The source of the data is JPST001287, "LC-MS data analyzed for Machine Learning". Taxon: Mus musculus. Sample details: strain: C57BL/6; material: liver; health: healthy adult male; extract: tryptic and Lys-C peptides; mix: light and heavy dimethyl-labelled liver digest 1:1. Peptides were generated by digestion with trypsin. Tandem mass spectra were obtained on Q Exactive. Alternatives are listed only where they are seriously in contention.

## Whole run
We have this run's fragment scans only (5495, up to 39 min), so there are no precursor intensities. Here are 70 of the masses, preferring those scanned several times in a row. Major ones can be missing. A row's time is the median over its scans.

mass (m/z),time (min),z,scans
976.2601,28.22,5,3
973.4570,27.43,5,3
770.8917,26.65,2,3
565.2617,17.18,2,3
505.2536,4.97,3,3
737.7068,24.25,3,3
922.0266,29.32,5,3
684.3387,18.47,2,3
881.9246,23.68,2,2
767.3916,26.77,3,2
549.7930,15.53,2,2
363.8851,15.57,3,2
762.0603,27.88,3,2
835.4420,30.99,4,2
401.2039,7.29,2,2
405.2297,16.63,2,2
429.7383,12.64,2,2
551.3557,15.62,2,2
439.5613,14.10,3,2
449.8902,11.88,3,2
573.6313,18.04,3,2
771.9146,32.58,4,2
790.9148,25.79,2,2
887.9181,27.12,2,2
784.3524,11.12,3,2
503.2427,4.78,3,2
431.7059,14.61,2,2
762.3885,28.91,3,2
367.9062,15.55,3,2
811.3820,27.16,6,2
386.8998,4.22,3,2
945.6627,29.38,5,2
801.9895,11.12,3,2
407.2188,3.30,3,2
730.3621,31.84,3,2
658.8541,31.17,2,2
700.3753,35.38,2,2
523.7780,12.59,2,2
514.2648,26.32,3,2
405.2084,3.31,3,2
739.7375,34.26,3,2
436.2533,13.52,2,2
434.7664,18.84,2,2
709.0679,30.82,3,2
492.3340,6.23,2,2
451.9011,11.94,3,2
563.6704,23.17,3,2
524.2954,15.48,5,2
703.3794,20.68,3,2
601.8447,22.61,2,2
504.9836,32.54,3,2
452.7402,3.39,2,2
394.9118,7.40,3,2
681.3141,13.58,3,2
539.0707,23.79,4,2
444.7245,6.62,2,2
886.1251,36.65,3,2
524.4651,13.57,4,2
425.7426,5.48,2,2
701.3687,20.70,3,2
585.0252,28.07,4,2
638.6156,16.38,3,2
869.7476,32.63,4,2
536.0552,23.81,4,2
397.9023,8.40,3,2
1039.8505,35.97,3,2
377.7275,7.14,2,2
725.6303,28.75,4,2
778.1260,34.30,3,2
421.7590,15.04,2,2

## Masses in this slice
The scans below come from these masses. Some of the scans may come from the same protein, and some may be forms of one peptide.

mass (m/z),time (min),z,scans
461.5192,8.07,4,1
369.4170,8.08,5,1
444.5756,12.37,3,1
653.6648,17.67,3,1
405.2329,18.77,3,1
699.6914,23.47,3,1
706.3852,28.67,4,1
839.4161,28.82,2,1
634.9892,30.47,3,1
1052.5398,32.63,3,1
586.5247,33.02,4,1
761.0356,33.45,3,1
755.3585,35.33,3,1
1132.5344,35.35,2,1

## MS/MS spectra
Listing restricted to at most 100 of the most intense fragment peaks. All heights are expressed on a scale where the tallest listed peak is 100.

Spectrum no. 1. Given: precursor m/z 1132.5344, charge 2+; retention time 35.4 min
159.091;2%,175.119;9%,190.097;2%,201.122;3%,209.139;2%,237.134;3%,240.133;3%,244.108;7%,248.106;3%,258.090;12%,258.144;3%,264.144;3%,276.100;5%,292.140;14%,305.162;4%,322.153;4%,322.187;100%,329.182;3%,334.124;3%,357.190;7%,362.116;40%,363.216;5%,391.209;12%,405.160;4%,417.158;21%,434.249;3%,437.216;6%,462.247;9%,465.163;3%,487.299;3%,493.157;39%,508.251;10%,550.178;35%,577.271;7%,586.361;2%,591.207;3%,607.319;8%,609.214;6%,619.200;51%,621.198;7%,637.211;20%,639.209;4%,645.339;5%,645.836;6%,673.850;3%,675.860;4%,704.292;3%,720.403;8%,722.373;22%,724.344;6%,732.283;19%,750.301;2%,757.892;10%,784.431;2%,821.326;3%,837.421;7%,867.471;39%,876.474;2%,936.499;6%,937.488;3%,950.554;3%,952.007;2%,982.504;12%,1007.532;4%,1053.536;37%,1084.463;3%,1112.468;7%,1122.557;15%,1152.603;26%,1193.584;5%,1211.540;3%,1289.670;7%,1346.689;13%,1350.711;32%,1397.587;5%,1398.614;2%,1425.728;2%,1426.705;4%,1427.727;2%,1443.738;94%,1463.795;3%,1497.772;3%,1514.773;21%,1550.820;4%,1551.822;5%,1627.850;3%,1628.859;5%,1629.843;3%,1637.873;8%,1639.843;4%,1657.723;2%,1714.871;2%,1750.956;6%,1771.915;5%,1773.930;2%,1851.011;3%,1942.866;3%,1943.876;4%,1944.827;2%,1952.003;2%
Best candidate: C(pyrocam)AFMGSLAPGHVADFLVADFR
ID confidence: 70%
Lower-ranked matches: something unlisted (confidence 30%)
From: Ketohexokinase (Khk, P97328), if the peptide is right
Labelled peaks: {"175.12": "y1+ +R", "322.19": "y2+ +F", "437.22": "y3+ +D", "508.25": "y4+ +A", "607.32": "y5+ +V", "720.40": "y6+ +L", "867.47": "y7+ +F", "982.50": "y8+ +D", "1053.54": "y9+ +A", "1152.60": "y10+ +V", "1289.67": "y11+ +H", "645.34": "y11++", "1346.69": "y12+ +G", "673.85": "y12++", "1443.74": "y13+ +P", "722.37": "y13++", "1514.77": "y14+ +A", "757.89": "y14++", "1627.85": "y15+ +L", "1771.92": "y17+ +GS", "362.12": "b3+ +C(pyrocam)AF", "493.16": "b4+ +M", "550.18": "b5+ +G", "637.21": "b6+ +S", "750.30": "b7+ +L", "821.33": "b8+ +A", "1112.47": "b11+ +PGH", "1211.54": "b12+ +V", "1397.59": "b14+ +AD", "1942.87": "b19+", "305.16": "y2-NH3+", "1425.73": "y13-H2O+", "1426.71": "y13-NH3+", "619.20": "b6-H2O+", "732.28": "b7-H2O+", "334.12": "a3+", "465.16": "a4+", "609.21": "a6+", "1084.46": "a11+", "201.12": "int SL", "209.14": "int HV-CO", "237.13": "int HV", "240.13": "int GSL-H2O", "258.09": "int MGS-H2O", "258.14": "int GSL", "276.10": "int MGS", "292.14": "int PGH", "329.18": "int GSLA", "391.21": "int PGHV", "462.25": "int PGHVA", "577.27": "int PGHVAD", "645.84": "y11++ isotope", "1628.86": "y15+ isotope", "1943.88": "b19+ isotope"}

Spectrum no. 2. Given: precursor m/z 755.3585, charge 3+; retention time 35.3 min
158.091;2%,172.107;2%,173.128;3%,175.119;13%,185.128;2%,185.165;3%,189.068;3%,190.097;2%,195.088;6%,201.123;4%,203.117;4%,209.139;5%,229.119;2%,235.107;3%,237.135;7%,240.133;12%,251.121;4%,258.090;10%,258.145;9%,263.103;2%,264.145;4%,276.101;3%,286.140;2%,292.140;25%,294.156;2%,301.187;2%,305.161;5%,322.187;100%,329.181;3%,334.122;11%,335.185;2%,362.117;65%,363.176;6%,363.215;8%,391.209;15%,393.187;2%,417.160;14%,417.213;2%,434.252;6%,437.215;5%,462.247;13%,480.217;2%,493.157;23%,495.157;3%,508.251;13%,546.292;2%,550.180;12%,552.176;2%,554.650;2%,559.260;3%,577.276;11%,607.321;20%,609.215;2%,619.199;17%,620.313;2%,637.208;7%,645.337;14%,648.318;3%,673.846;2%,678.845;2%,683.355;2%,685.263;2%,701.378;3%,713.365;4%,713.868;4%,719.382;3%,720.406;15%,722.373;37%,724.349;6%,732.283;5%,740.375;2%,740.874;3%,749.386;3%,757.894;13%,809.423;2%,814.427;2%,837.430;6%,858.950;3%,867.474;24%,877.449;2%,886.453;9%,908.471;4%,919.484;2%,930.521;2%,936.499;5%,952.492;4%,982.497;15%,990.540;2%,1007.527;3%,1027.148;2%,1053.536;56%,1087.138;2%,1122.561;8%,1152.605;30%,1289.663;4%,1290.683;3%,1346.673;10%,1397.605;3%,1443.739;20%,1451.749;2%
Best candidate: C(pyrocam)AFMGSLAPGHVADFLVADFR
ID confidence: 70%
Lower-ranked matches: something unlisted (confidence 30%)
From: Ketohexokinase (Khk, P97328), if the peptide is right
Labelled peaks: {"175.12": "y1+ +R", "322.19": "y2+ +F", "437.22": "y3+ +D", "508.25": "y4+ +A", "607.32": "y5+ +V", "720.41": "y6+ +L", "867.47": "y7+ +F", "982.50": "y8+ +D", "1053.54": "y9+ +A", "1152.61": "y10+ +V", "1289.66": "y11+ +H", "645.34": "y11++", "1346.67": "y12+ +G", "673.85": "y12++", "1443.74": "y13+ +P", "722.37": "y13++", "757.89": "y14++ +A", "814.43": "y15++ +L", "886.45": "y17++ +GS", "362.12": "b3+ +C(pyrocam)AF", "493.16": "b4+ +M", "550.18": "b5+ +G", "637.21": "b6+ +S", "1397.61": "b14+", "158.09": "y1-NH3+", "305.16": "y2-NH3+", "713.37": "y13-H2O++", "877.45": "y17-H2O++", "619.20": "b6-H2O+", "732.28": "b7-H2O+", "334.12": "a3+", "609.22": "a6+", "173.13": "int SL-CO", "185.13": "int LA", "189.07": "int MG", "195.09": "int GH", "201.12": "int SL", "209.14": "int HV-CO", "235.11": "int DF-CO", "237.14": "int HV", "240.13": "int GSL-H2O", "258.09": "int MGS-H2O", "258.15": "int GSL", "263.10": "int DF", "276.10": "int MGS", "286.14": "int VAD", "292.14": "int PGH", "294.16": "int GHV", "329.18": "int GSLA", "363.18": "int APGH", "391.21": "int PGHV", "462.25": "int PGHVA", "577.28": "int PGHVAD", "713.87": "y13-H2O++ isotope"}

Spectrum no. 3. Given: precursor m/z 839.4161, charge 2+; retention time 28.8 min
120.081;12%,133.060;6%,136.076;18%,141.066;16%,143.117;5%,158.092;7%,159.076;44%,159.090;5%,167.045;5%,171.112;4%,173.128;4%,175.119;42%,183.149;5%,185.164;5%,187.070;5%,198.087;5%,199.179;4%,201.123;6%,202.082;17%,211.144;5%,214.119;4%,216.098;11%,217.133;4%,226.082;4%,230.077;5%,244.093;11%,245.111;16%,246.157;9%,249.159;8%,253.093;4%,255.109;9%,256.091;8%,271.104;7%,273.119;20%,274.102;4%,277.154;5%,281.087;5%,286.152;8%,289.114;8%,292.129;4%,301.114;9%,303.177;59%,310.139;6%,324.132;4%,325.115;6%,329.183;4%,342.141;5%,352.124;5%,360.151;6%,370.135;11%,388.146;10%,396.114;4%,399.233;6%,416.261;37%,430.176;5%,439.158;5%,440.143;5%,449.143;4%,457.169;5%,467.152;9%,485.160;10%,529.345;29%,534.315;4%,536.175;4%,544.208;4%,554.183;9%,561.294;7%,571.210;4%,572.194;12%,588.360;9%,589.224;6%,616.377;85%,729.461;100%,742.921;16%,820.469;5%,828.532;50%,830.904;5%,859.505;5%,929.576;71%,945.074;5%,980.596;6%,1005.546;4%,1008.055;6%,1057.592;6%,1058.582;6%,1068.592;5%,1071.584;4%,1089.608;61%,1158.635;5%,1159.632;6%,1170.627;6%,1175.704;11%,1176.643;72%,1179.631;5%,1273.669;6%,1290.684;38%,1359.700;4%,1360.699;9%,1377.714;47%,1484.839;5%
Best candidate: GGN(deam)ASNSC(cam)TVLSLLGAR
ID confidence: 95%
From: Ketohexokinase (Khk, P97328)
Labelled peaks: {"175.12": "y1+ +R", "246.16": "y2+ +A", "303.18": "y3+ +G", "416.26": "y4+ +L", "529.35": "y5+ +L", "616.38": "y6+ +S", "729.46": "y7+ +L", "828.53": "y8+ +V", "929.58": "y9+ +T", "1089.61": "y10+ +C(cam)", "1176.64": "y11+ +S", "1290.68": "y12+ +N", "1377.71": "y13+ +S", "230.08": "b3+ +GGN(deam)", "301.11": "b4+ +A", "388.15": "b5+ +S", "589.22": "b7+ +NS", "158.09": "y1-NH3+", "286.15": "y3-NH3+", "399.23": "y4-NH3+", "1158.64": "y11-H2O+", "1359.70": "y13-H2O+", "1360.70": "y13-NH3+", "370.14": "b5-H2O+", "485.16": "b6-NH3+", "571.21": "b7-H2O+", "572.19": "b7-NH3+", "202.08": "a3+", "273.12": "a4+", "360.15": "a5+", "830.90": "prec-NH3++", "141.07": "int AS-H2O", "143.12": "int LG-CO", "159.08": "int AS", "171.11": "int LG", "173.13": "int TV-CO", "187.07": "int N(deam)A", "201.12": "int TV", "244.09": "int GN(deam)A", "256.09": "int N(deam)AS-H2O", "271.10": "int SNS-H2O", "274.10": "int N(deam)AS", "289.11": "int SNS", "449.14": "int SNSC(cam)", "1159.63": "y11-H2O+ isotope"}

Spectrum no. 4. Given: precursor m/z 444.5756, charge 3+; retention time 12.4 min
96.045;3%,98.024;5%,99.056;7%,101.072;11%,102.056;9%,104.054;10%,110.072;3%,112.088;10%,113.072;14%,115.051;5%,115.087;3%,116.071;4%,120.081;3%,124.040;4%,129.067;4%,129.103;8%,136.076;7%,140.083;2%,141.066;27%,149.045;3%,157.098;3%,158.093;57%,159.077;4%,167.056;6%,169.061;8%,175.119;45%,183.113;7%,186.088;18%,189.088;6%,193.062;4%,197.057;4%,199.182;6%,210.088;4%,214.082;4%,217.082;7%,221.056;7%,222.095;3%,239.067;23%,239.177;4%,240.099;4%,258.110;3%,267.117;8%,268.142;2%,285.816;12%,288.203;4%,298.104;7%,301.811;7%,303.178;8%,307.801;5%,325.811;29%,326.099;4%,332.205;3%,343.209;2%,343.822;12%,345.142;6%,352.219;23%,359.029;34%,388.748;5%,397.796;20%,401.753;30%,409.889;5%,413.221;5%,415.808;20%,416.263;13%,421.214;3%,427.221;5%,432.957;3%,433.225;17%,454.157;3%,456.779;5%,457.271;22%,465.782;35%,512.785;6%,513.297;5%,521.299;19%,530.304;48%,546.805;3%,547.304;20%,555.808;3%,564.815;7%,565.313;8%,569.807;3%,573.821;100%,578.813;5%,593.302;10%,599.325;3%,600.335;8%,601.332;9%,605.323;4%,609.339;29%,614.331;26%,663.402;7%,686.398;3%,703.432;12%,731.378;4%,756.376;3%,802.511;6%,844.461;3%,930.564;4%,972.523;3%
Best candidate: NASEQVK(me2)MLQR
ID confidence: 90%
From: Ketohexokinase (Khk, P97328)
Labelled peaks: {"175.12": "y1+ +R", "303.18": "y2+ +Q", "416.26": "y3+ +L", "547.30": "y4+ +M", "703.43": "y5+ +K(me2)", "352.22": "y5++", "401.75": "y6++ +V", "930.56": "y7+ +Q", "465.78": "y7++", "530.30": "y8++ +E", "573.82": "y9++ +S", "609.34": "y10++ +A", "186.09": "b2+ +NA", "686.40": "y5-NH3+", "457.27": "y7-NH3++", "521.30": "y8-H2O++", "564.82": "y9-H2O++", "600.34": "y10-H2O++", "169.06": "b2-NH3+", "158.09": "a2+", "141.07": "int AS-H2O", "159.08": "int AS", "189.09": "int SE-CO", "217.08": "int SE", "240.10": "int EQ-H2O", "258.11": "int EQ", "345.14": "int SEQ", "101.07": "immonium Q", "102.06": "immonium E", "104.05": "immonium M", "112.09": "immonium R-NH3", "565.31": "y9-H2O++ isotope"}

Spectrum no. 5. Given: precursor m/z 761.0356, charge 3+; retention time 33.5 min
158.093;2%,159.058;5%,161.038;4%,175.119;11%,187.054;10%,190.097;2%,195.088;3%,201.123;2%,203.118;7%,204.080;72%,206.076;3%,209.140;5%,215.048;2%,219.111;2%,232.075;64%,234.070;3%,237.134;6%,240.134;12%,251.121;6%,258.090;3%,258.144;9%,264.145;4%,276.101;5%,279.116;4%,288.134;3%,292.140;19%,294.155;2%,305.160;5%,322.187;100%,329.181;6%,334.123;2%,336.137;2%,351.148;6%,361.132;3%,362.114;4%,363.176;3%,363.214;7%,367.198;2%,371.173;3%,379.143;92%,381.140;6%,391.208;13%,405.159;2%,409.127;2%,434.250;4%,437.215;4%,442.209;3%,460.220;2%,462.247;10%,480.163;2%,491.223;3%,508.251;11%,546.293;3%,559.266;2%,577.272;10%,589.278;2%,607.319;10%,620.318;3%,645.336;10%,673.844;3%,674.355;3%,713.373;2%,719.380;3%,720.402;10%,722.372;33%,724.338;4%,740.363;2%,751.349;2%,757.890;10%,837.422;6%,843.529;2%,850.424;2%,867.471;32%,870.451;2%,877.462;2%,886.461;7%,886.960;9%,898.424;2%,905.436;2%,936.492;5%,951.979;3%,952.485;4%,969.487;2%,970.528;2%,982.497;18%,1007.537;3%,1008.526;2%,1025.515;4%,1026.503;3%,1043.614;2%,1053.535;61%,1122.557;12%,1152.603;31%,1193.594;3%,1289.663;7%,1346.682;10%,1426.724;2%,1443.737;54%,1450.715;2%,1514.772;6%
Best candidate: C(cam)AFMGSLAPGHVADFLVADFR
ID confidence: 99%
From: Ketohexokinase (Khk, P97328)
Labelled peaks: {"175.12": "y1+ +R", "322.19": "y2+ +F", "437.22": "y3+ +D", "219.11": "y3++", "508.25": "y4+ +A", "607.32": "y5+ +V", "720.40": "y6+ +L", "867.47": "y7+ +F", "982.50": "y8+ +D", "1053.54": "y9+ +A", "1152.60": "y10+ +V", "1289.66": "y11+ +H", "645.34": "y11++", "1346.68": "y12+ +G", "673.84": "y12++", "1443.74": "y13+ +P", "722.37": "y13++", "1514.77": "y14+ +A", "757.89": "y14++", "886.46": "y17++ +GSL", "951.98": "y18++ +M", "1025.52": "y19++ +F", "232.08": "b2+ +C(cam)A", "379.14": "b3+ +F", "158.09": "y1-NH3+", "305.16": "y2-NH3+", "491.22": "y4-NH3+", "713.37": "y13-H2O++", "877.46": "y17-H2O++", "361.13": "b3-H2O+", "204.08": "a2+", "351.15": "a3+", "195.09": "int GH", "201.12": "int SL", "209.14": "int HV-CO", "237.13": "int HV", "240.13": "int GSL-H2O", "251.12": "int FM-CO", "258.09": "int MGS-H2O", "258.14": "int GSL", "276.10": "int MGS", "279.12": "int FM", "292.14": "int PGH", "294.16": "int GHV", "329.18": "int GSLA", "336.14": "int FMG", "363.18": "int APGH", "391.21": "int PGHV", "462.25": "int PGHVA", "577.27": "int PGHVAD", "886.96": "y17++ isotope", "952.49": "y18++ isotope"}

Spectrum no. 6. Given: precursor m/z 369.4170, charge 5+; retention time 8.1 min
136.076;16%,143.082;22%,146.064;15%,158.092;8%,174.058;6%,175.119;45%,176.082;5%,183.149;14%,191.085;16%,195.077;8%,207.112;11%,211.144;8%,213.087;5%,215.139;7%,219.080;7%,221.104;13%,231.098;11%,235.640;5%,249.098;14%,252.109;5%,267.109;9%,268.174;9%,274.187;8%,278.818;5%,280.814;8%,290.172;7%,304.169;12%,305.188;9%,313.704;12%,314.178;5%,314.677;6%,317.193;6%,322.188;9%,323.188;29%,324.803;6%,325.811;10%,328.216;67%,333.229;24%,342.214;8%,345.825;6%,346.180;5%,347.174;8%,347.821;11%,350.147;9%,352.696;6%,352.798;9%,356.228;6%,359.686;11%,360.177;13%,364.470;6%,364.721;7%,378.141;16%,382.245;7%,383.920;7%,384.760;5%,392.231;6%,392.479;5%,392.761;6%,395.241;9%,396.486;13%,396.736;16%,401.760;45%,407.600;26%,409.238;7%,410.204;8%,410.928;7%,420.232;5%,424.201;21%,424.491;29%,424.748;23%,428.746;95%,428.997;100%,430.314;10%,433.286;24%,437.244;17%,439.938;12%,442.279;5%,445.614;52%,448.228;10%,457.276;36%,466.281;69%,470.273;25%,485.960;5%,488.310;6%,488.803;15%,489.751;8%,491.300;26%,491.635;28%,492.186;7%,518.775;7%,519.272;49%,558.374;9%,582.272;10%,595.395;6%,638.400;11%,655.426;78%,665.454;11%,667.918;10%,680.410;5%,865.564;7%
Best candidate: IEEHNAK(me2)QPLPQK(me2)VR
ID confidence: 85%
Lower-ranked matches: something unlisted (confidence 15%)
From: Ketohexokinase (Khk, P97328)
Labelled peaks: {"175.12": "y1+ +R", "274.19": "y2+ +V", "430.31": "y3+ +K(me2)", "558.37": "y4+ +Q", "655.43": "y5+ +P", "328.22": "y5++", "384.76": "y6++ +L", "865.56": "y7+ +P", "433.29": "y7++", "383.92": "y9+++ +K(me2)Q", "407.60": "y10+++ +A", "667.92": "y11++ +N", "445.61": "y11+++", "491.30": "y12+++ +H", "489.75": "b8++", "158.09": "y1-NH3+", "638.40": "y5-NH3+", "488.80": "y8-NH3++", "215.14": "a2+", "342.21": "int NAK(me2)", "356.23": "int AK(me2)Q", "382.25": "int K(me2)QP", "470.27": "int NAK(me2)Q", "491.64": "y12+++ isotope"}

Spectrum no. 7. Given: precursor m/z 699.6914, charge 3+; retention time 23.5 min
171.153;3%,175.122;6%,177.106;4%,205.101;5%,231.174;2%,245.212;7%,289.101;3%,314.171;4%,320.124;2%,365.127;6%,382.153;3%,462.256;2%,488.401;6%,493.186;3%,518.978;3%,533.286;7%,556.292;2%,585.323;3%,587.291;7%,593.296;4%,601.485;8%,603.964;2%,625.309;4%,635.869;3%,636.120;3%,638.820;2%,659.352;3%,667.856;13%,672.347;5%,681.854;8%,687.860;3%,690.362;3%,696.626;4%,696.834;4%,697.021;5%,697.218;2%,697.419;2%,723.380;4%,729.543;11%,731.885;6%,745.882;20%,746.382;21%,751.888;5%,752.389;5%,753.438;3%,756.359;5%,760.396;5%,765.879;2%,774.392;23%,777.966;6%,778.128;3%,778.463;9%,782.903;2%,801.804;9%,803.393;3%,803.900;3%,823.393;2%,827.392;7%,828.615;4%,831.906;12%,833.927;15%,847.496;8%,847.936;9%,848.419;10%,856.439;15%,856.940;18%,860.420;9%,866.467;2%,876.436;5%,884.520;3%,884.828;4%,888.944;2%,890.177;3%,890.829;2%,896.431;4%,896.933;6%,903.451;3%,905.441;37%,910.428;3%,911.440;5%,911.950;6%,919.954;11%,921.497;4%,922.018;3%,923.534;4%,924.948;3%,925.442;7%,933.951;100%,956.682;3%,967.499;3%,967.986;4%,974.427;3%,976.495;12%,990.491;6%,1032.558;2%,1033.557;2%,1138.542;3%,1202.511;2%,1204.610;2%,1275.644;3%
Best candidate: FGC(cam)QVAGK(me2)K(me2)C(cam)GLQGFDGIV
ID confidence: 85%
Lower-ranked matches: something unlisted (confidence 15%)
From: Ketohexokinase (Khk, P97328)
Labelled peaks: {"365.13": "b3+ +FGC(cam)", "493.19": "b4+ +Q", "876.44": "b8+", "1032.56": "b9+ +K(me2)", "625.31": "b11++ +C(cam)G", "681.85": "b12++ +L", "745.88": "b13++ +Q", "774.39": "b14++ +G", "905.44": "b16++ +FD", "933.95": "b17++ +G", "990.49": "b18++ +I", "1204.61": "y11-NH3+", "765.88": "b14-NH3++", "896.43": "b16-H2O++", "896.93": "b16-NH3++", "924.95": "b17-H2O++", "925.44": "b17-NH3++", "320.12": "int GFD", "746.38": "b13++ isotope", "1033.56": "b9+ isotope"}

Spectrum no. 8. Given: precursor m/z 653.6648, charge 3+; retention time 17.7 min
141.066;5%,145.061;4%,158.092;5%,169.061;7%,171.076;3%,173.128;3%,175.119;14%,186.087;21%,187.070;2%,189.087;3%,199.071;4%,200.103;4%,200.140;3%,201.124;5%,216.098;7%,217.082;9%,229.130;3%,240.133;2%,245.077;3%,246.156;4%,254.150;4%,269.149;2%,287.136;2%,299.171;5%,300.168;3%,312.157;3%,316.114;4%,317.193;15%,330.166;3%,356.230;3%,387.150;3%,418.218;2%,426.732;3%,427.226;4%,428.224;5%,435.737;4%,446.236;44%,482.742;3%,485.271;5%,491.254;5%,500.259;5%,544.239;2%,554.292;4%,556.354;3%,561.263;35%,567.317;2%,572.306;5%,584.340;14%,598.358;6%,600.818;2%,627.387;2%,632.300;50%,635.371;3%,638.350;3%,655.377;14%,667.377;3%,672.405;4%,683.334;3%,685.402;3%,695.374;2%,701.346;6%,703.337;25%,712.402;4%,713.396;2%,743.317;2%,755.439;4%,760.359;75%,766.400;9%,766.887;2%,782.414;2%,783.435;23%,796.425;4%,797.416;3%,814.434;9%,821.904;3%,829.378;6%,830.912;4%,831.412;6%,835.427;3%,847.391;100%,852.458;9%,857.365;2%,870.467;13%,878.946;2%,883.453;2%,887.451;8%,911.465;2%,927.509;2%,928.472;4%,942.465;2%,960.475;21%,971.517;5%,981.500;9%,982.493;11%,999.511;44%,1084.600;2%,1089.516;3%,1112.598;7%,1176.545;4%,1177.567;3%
Best candidate: ANLEK(me2)AQSELSGAADEAAR
ID confidence: 90%
From: ATP synthase F(1) complex subunit delta, mitochondrial (Atp5f1d, Q9D3D9)
Labelled peaks: {"175.12": "y1+ +R", "246.16": "y2+ +A", "317.19": "y3+ +A", "446.24": "y4+ +E", "561.26": "y5+ +D", "632.30": "y6+ +A", "703.34": "y7+ +A", "760.36": "y8+ +G", "847.39": "y9+ +S", "960.48": "y10+ +L", "1089.52": "y11+ +E", "1176.55": "y12+ +S", "830.91": "y16++", "887.45": "y17++ +L", "186.09": "b2+ +AN", "299.17": "b3+ +L", "584.34": "b5+ +EK(me2)", "655.38": "b6+ +A", "783.44": "b7+ +Q", "870.47": "b8+ +S", "435.74": "b8++", "999.51": "b9+ +E", "500.26": "b9++", "1112.60": "b10+ +L", "821.90": "b16++", "229.13": "y2-NH3+", "300.17": "y3-NH3+", "428.22": "y4-H2O+", "544.24": "y5-NH3+", "829.38": "y9-H2O+", "942.47": "y10-H2O+", "878.95": "y17-NH3++", "169.06": "b2-NH3+", "567.32": "b5-NH3+", "638.35": "b6-NH3+", "852.46": "b8-H2O+", "426.73": "b8-H2O++", "427.23": "b8-NH3++", "981.50": "b9-H2O+", "982.49": "b9-NH3+", "491.25": "b9-H2O++", "158.09": "a2+", "627.39": "a6+", "755.44": "a7+", "971.52": "a9+", "1084.60": "a10+", "145.06": "int SG", "173.13": "int LS-CO", "187.07": "int AD", "189.09": "int SE-CO", "199.07": "int SE-H2O", "200.10": "int AQ", "201.12": "int LS", "216.10": "int QS", "217.08": "int SE", "245.08": "int DE", "287.14": "int AQS", "312.16": "int SEL-H2O", "316.11": "int ADE", "330.17": "int SEL", "356.23": "int K(me2)AQ", "387.15": "int AADE", "485.27": "int EK(me2)AQ", "831.41": "y16++ isotope"}

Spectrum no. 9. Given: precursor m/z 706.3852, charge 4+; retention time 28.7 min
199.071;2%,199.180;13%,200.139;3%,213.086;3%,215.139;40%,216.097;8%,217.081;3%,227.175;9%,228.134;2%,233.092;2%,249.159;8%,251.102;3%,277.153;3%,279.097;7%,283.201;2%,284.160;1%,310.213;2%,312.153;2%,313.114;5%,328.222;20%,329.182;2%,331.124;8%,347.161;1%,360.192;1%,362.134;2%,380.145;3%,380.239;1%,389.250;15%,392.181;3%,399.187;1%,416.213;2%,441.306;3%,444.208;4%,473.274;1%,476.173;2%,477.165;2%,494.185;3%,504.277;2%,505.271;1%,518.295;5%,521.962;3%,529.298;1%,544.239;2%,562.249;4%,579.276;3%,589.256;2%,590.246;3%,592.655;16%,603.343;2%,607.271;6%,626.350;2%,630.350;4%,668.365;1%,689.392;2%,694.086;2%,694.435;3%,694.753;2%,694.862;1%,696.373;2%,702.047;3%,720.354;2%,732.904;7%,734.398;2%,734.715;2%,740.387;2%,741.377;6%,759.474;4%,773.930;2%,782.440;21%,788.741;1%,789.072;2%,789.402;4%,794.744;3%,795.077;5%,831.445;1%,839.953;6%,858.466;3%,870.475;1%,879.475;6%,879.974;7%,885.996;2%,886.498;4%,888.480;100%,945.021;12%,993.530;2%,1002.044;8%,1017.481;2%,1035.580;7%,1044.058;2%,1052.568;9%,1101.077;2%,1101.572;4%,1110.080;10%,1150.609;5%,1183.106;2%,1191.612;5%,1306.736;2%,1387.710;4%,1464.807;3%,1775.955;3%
Best candidate: TIILYDTNLPDVSAK(me2)DFEK(me2)VDLTR
ID confidence: 90%
From: Ketohexokinase (Khk, P97328)
Labelled peaks: {"389.25": "y3+ +LTR", "504.28": "y4+ +D", "603.34": "y5+ +V", "759.47": "y6+ +K(me2)", "380.24": "y6++", "1035.58": "y8+ +FE", "518.30": "y8++", "1150.61": "y9+ +D", "1306.74": "y10+ +K(me2)", "689.39": "y11++ +A", "1464.81": "y12+ +S", "732.90": "y12++", "782.44": "y13++ +V", "521.96": "y13+++", "839.95": "y14++ +D", "1775.96": "y15+ +P", "888.48": "y15++", "592.66": "y15+++", "945.02": "y16++ +L", "630.35": "y16+++", "1002.04": "y17++ +N", "668.37": "y17+++", "1052.57": "y18++ +T", "702.05": "y18+++", "1110.08": "y19++ +D", "740.39": "y19+++", "1191.61": "y20++ +Y", "794.74": "y20+++", "215.14": "b2+ +TI", "328.22": "b3+ +I", "441.31": "b4+ +L", "773.93": "y13-NH3++", "831.45": "y14-NH3++", "879.48": "y15-H2O++", "879.97": "y15-NH3++", "993.53": "y17-NH3++", "1044.06": "y18-NH3++", "1101.08": "y19-H2O++", "1183.11": "y20-NH3++", "310.21": "b3-H2O+", "199.07": "int DT-H2O", "199.18": "int II-CO", "200.14": "int NL-CO", "213.09": "int PD", "216.10": "int TN", "217.08": "int DT", "227.18": "int II", "228.13": "int NL", "249.16": "int LY-CO", "251.10": "int YD-CO", "277.15": "int LY", "279.10": "int YD", "312.15": "int PDV", "313.11": "int DTN-H2O", "329.18": "int TNL", "331.12": "int DTN", "362.13": "int YDT-H2O", "380.15": "int YDT", "392.18": "int LYD", "399.19": "int PDVS", "444.21": "int DTNL", "494.19": "int YDTN", "626.35": "int PDVSAK(me2)", "795.08": "y20+++ isotope", "1101.57": "y19-H2O++ isotope"}

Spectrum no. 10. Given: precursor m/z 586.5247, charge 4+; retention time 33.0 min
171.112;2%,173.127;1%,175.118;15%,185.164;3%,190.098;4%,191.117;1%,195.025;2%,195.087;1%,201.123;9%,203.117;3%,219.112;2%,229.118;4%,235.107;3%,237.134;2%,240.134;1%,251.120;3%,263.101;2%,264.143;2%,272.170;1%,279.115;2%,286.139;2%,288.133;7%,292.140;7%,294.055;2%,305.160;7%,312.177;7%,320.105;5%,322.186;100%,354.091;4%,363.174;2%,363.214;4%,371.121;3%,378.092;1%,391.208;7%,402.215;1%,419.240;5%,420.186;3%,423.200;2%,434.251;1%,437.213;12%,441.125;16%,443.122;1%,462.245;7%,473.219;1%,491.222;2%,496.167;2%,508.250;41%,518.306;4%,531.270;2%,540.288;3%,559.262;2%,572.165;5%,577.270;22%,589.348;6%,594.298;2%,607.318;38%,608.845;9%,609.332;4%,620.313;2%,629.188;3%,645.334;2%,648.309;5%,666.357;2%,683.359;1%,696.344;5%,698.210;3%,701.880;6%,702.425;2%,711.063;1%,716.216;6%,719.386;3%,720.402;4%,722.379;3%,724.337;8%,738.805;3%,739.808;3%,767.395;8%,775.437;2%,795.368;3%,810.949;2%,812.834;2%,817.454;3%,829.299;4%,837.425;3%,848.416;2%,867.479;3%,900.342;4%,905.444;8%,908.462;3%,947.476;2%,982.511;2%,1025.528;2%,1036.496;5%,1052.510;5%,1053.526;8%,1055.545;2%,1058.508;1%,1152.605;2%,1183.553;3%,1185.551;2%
Against scan 5, the neutral mass is about 61.98 Da heavier. Recurring here: that scan's y5+, y6+, y7+, y8+, y9+, y10+, y11++ and y13++. Moved by the same mass: scan 5's b2+ to 294.06, b3+ to 441.13.
Best candidate: C(cys)AFMGSLAPGHVADFLVADFR
ID confidence: 85%
Lower-ranked matches: something unlisted (confidence 15%)
From: Ketohexokinase (Khk, P97328)
Labelled peaks: {"175.12": "y1+ +R", "322.19": "y2+ +F", "437.21": "y3+ +D", "219.11": "y3++", "508.25": "y4+ +A", "607.32": "y5+ +V", "720.40": "y6+ +L", "867.48": "y7+ +F", "982.51": "y8+ +D", "1053.53": "y9+ +A", "1152.61": "y10+ +V", "645.33": "y11++ +H", "722.38": "y13++ +PG", "294.06": "b2+ +C(cys)A", "441.13": "b3+ +F", "572.17": "b4+ +M", "629.19": "b5+ +G", "716.22": "b6+ +S", "829.30": "b7+ +L", "900.34": "b8+ +A", "738.81": "b14++", "305.16": "y2-NH3+", "420.19": "y3-NH3+", "491.22": "y4-NH3+", "1036.50": "y9-NH3+", "1052.51": "y20-NH3++", "698.21": "b6-H2O+", "195.03": "a1+", "171.11": "int VA", "173.13": "int SL-CO", "195.09": "int GH", "201.12": "int SL", "235.11": "int DF-CO", "237.13": "int HV", "251.12": "int FM-CO", "263.10": "int DF", "279.12": "int FM", "286.14": "int VAD", "292.14": "int PGH", "363.17": "int APGH", "391.21": "int PGHV", "423.20": "int HVAD", "462.25": "int PGHVA", "577.27": "int PGHVAD"}

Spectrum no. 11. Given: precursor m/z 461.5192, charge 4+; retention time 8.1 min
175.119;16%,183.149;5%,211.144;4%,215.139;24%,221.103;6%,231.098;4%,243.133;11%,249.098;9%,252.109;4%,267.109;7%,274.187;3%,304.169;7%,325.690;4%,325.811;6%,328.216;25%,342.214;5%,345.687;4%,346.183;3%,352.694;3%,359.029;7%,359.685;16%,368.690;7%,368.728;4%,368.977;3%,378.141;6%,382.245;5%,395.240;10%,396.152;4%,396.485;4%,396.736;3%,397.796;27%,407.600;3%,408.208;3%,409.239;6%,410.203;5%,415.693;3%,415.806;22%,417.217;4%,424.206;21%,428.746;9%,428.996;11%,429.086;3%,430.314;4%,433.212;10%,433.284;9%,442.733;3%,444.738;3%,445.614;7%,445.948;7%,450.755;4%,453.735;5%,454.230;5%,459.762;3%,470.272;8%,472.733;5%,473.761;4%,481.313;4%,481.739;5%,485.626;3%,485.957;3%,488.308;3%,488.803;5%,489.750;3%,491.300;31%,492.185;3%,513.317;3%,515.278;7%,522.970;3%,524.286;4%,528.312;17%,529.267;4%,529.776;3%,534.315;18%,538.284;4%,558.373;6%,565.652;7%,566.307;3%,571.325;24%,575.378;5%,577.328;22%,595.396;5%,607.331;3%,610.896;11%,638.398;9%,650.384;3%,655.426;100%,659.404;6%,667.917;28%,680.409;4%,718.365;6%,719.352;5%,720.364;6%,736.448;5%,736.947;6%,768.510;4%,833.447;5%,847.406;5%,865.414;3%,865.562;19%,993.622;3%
Same neutral mass as scan 6, in a different charge state and at about the same time. Shared peaks include scan 6's y5+, y5++, y7+, y7++, y10+++, y11++, y11+++ and y12+++.
Best candidate: IEEHNAK(me2)QPLPQK(me2)VR
ID confidence: 90%
From: Ketohexokinase (Khk, P97328)
Labelled peaks: {"175.12": "y1+ +R", "274.19": "y2+ +V", "430.31": "y3+ +K(me2)", "558.37": "y4+ +Q", "655.43": "y5+ +P", "328.22": "y5++", "768.51": "y6+ +L", "865.56": "y7+ +P", "433.28": "y7++", "993.62": "y8+ +Q", "575.38": "y9++ +K(me2)", "610.90": "y10++ +A", "407.60": "y10+++", "667.92": "y11++ +N", "445.61": "y11+++", "736.45": "y12++ +H", "491.30": "y12+++", "368.73": "y12++++", "534.32": "y13+++ +E", "577.33": "y14+++ +E", "243.13": "b2+ +IE", "489.75": "b8++", "538.28": "b9++ +P", "638.40": "y5-NH3+", "488.80": "y8-NH3++", "659.40": "y11-NH3++", "215.14": "a2+", "183.15": "int PL-CO", "211.14": "int PL", "249.10": "int EH-H2O", "252.11": "int HN", "267.11": "int EH", "342.21": "int NAK(me2)", "378.14": "int EEH-H2O", "382.25": "int K(me2)QP", "396.15": "int EEH", "470.27": "int NAK(me2)Q", "481.31": "int PQK(me2)V", "368.98": "y12++++ isotope", "445.95": "y11+++ isotope", "736.95": "y12++ isotope"}

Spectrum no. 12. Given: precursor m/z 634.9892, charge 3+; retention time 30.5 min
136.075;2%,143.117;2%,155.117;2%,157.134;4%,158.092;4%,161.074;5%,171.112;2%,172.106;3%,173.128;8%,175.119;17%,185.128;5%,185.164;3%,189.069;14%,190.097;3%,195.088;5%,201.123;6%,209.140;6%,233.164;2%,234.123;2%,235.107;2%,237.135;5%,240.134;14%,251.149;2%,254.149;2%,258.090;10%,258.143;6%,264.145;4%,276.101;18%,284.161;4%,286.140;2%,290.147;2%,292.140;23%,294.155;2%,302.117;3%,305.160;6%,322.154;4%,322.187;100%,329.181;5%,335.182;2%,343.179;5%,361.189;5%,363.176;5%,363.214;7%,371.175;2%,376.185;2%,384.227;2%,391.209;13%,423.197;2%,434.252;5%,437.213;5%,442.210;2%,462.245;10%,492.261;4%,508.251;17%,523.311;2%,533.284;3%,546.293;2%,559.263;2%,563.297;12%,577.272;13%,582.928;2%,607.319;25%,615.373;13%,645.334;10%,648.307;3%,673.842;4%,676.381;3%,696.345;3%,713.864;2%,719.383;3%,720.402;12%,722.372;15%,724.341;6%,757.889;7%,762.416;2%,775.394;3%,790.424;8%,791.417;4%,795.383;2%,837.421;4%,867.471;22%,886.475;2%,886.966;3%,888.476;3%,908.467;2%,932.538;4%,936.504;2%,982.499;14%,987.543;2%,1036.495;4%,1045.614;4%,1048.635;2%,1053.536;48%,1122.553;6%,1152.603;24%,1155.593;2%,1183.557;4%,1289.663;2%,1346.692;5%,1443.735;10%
Against scan 5, the neutral mass is about 378.14 Da lighter. The peaks in common include that scan's y10+, y11+, y11++, y12+, y12++, y13+, y13++ and y14++.
Best candidate: MGSLAPGHVADFLVADFR
ID confidence: 99%
From: Ketohexokinase (Khk, P97328)
Labelled peaks: {"175.12": "y1+ +R", "322.19": "y2+ +F", "437.21": "y3+ +D", "508.25": "y4+ +A", "607.32": "y5+ +V", "720.40": "y6+ +L", "867.47": "y7+ +F", "982.50": "y8+ +D", "1053.54": "y9+ +A", "1152.60": "y10+ +V", "1289.66": "y11+ +H", "645.33": "y11++", "1346.69": "y12+ +G", "673.84": "y12++", "1443.74": "y13+ +P", "722.37": "y13++", "757.89": "y14++ +A", "189.07": "b2+ +MG", "276.10": "b3+ +S", "376.19": "b8++", "1036.50": "b11+ +VAD", "1183.56": "b12+ +F", "158.09": "y1-NH3+", "305.16": "y2-NH3+", "713.86": "y13-NH3++", "258.09": "b3-H2O+", "371.18": "b4-H2O+", "442.21": "b5-H2O+", "161.07": "a2+", "143.12": "int VA-CO", "157.13": "int LA-CO", "171.11": "int VA", "173.13": "int SL-CO", "185.13": "int LA", "195.09": "int GH", "201.12": "int SL", "209.14": "int HV-CO", "237.14": "int HV", "240.13": "int GSL-H2O", "258.14": "int GSL", "286.14": "int VAD", "292.14": "int PGH", "294.16": "int GHV", "329.18": "int GSLA", "363.18": "int APGH", "391.21": "int PGHV", "423.20": "int HVAD", "462.25": "int PGHVA", "577.27": "int PGHVAD"}

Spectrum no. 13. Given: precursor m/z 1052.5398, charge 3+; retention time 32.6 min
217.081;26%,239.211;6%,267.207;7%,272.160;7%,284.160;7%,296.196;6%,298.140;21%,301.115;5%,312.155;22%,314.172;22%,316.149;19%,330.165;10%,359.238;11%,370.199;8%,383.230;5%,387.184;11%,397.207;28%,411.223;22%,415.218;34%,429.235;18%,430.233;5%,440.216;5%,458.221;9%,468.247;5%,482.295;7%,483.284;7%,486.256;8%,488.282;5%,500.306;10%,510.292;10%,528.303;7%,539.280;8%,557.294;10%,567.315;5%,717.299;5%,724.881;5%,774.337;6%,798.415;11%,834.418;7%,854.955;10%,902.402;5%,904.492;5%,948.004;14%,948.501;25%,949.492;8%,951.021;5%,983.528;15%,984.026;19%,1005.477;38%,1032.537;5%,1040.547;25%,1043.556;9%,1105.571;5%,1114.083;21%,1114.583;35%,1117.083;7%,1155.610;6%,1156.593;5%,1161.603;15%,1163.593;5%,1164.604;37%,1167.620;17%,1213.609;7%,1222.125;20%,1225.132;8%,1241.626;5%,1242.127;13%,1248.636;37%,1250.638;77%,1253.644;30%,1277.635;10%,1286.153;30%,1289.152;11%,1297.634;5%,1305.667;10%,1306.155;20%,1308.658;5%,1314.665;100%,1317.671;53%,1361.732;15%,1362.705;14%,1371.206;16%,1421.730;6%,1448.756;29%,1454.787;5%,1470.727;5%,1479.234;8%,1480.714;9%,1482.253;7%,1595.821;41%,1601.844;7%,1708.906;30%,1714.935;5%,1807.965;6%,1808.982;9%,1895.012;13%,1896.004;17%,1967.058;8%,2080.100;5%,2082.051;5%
Best candidate: VVDTLGAGDTFNASVIFSLSK(me2)GNSMQEALR
ID confidence: 90%
From: Ketohexokinase (Khk, P97328)
Labelled peaks: {"359.24": "y3+ +ALR", "488.28": "y4+ +E", "834.42": "y7+ +SMQ", "1005.48": "y9+ +GN", "1161.60": "y10+ +K(me2)", "1248.64": "y11+ +S", "1361.73": "y12+ +L", "1448.76": "y13+ +S", "724.88": "y13++", "1595.82": "y14+ +F", "798.42": "y14++", "1708.91": "y15+ +I", "854.96": "y15++", "1807.97": "y16+ +V", "904.49": "y16++", "1895.01": "y17+ +S", "948.00": "y17++", "983.53": "y18++ +A", "2080.10": "y19+ +N", "1040.55": "y19++", "1114.08": "y20++ +F", "1164.60": "y21++ +T", "1222.13": "y22++ +D", "1250.64": "y23++ +G", "1286.15": "y24++ +A", "1314.67": "y25++ +G", "1371.21": "y26++ +L", "1421.73": "y27++ +T", "1479.23": "y28++ +D", "314.17": "b3+ +VVD", "415.22": "b4+ +T", "528.30": "b5+ +L", "1105.57": "y20-NH3++", "1155.61": "y21-H2O++", "1213.61": "y22-NH3++", "1241.63": "y23-H2O++", "1242.13": "y23-NH3++", "1277.64": "y24-NH3++", "1305.67": "y25-H2O++", "1306.16": "y25-NH3++", "1362.71": "y26-NH3++", "1470.73": "y28-NH3++", "397.21": "b4-H2O+", "510.29": "b5-H2O+", "567.32": "b6-H2O+", "1482.25": "b29-H2O++", "500.31": "a5+", "217.08": "int DT", "272.16": "int TLG", "298.14": "int VDT-H2O", "301.12": "int GAGD", "312.16": "int DTL-H2O", "316.15": "int VDT", "330.17": "int DTL", "429.24": "int VDTL", "948.50": "y17++ isotope", "984.03": "y18++ isotope", "1114.58": "y20++ isotope", "1808.98": "y16+ isotope", "1896.00": "y17+ isotope"}

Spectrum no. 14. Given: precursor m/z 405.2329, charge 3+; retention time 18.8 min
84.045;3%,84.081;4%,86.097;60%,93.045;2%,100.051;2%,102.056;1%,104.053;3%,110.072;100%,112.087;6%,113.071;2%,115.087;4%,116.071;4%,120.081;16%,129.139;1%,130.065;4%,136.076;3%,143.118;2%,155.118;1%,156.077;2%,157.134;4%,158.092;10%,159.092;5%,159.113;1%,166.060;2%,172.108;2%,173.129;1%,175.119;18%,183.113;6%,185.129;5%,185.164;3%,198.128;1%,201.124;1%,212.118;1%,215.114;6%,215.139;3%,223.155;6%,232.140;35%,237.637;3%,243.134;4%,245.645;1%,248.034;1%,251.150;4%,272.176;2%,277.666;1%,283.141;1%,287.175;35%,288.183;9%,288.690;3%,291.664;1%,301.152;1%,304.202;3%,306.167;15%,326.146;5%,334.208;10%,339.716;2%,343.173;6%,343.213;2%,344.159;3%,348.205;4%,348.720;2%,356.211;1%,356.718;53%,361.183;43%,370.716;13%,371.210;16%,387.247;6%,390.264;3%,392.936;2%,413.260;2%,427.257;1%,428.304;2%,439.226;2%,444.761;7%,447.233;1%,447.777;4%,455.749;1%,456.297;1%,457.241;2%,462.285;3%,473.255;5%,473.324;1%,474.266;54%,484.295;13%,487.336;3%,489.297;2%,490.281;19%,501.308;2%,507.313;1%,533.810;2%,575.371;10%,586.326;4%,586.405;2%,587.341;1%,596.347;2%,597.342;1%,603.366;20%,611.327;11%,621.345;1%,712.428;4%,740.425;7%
Best candidate: FK(me2)WIHIEGR
ID confidence: 90%
From: Ketohexokinase (Khk, P97328)
Labelled peaks: {"175.12": "y1+ +R", "232.14": "y2+ +G", "361.18": "y3+ +E", "474.27": "y4+ +I", "237.64": "y4++", "611.33": "y5+ +H", "306.17": "y5++", "455.75": "y7++ +WI", "533.81": "y8++ +K(me2)", "356.21": "y8+++", "304.20": "b2+ +FK(me2)", "490.28": "b3+ +W", "245.65": "b3++", "603.37": "b4+ +I", "740.43": "b5+ +H", "370.72": "b5++", "427.26": "b6++ +I", "158.09": "y1-NH3+", "215.11": "y2-NH3+", "343.17": "y3-H2O+", "344.16": "y3-NH3+", "457.24": "y4-NH3+", "447.23": "y7-NH3++", "287.18": "b2-NH3+", "473.26": "b3-NH3+", "462.29": "a3+", "575.37": "a4+", "712.43": "a5+", "215.14": "int IE-CO", "223.16": "int IH-CO", "243.13": "int IE", "251.15": "int IH", "343.21": "int K(me2)W", "456.30": "int K(me2)WI", "84.05": "immonium E-H2O", "86.10": "immonium L/I", "102.06": "immonium E", "110.07": "immonium H", "112.09": "immonium R-NH3", "120.08": "immonium F", "159.09": "immonium W"}

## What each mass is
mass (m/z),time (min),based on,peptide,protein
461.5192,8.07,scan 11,IEEHNAK(me2)QPLPQK(me2)VR,Khk
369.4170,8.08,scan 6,IEEHNAK(me2)QPLPQK(me2)VR,Khk
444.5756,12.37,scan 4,NASEQVK(me2)MLQR,Khk
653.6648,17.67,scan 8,ANLEK(me2)AQSELSGAADEAAR,Atp5f1d
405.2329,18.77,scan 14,FK(me2)WIHIEGR,Khk
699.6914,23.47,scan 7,FGC(cam)QVAGK(me2)K(me2)C(cam)GLQGFDGIV,Khk
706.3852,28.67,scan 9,TIILYDTNLPDVSAK(me2)DFEK(me2)VDLTR,Khk
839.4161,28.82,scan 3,GGN(deam)ASNSC(cam)TVLSLLGAR,Khk
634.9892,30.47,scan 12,MGSLAPGHVADFLVADFR,Khk
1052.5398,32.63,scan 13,VVDTLGAGDTFNASVIFSLSK(me2)GNSMQEALR,Khk
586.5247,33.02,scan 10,C(cys)AFMGSLAPGHVADFLVADFR,Khk
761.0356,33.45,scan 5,C(cam)AFMGSLAPGHVADFLVADFR,Khk
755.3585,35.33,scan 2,C(pyrocam)AFMGSLAPGHVADFLVADFR (uncertain),"Khk, if the peptide is right"
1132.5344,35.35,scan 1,C(pyrocam)AFMGSLAPGHVADFLVADFR (uncertain),"Khk, if the peptide is right"

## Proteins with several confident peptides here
- Scans 3, 4, 5, 6, 7, 9, 10, 11, 12, 13 and 14: 9 peptides of Ketohexokinase (Khk, P97328). These scans cover residues 40-77, 109-167 and 250-298 of its 298 residues. Scans 1 and 2 may belong here too.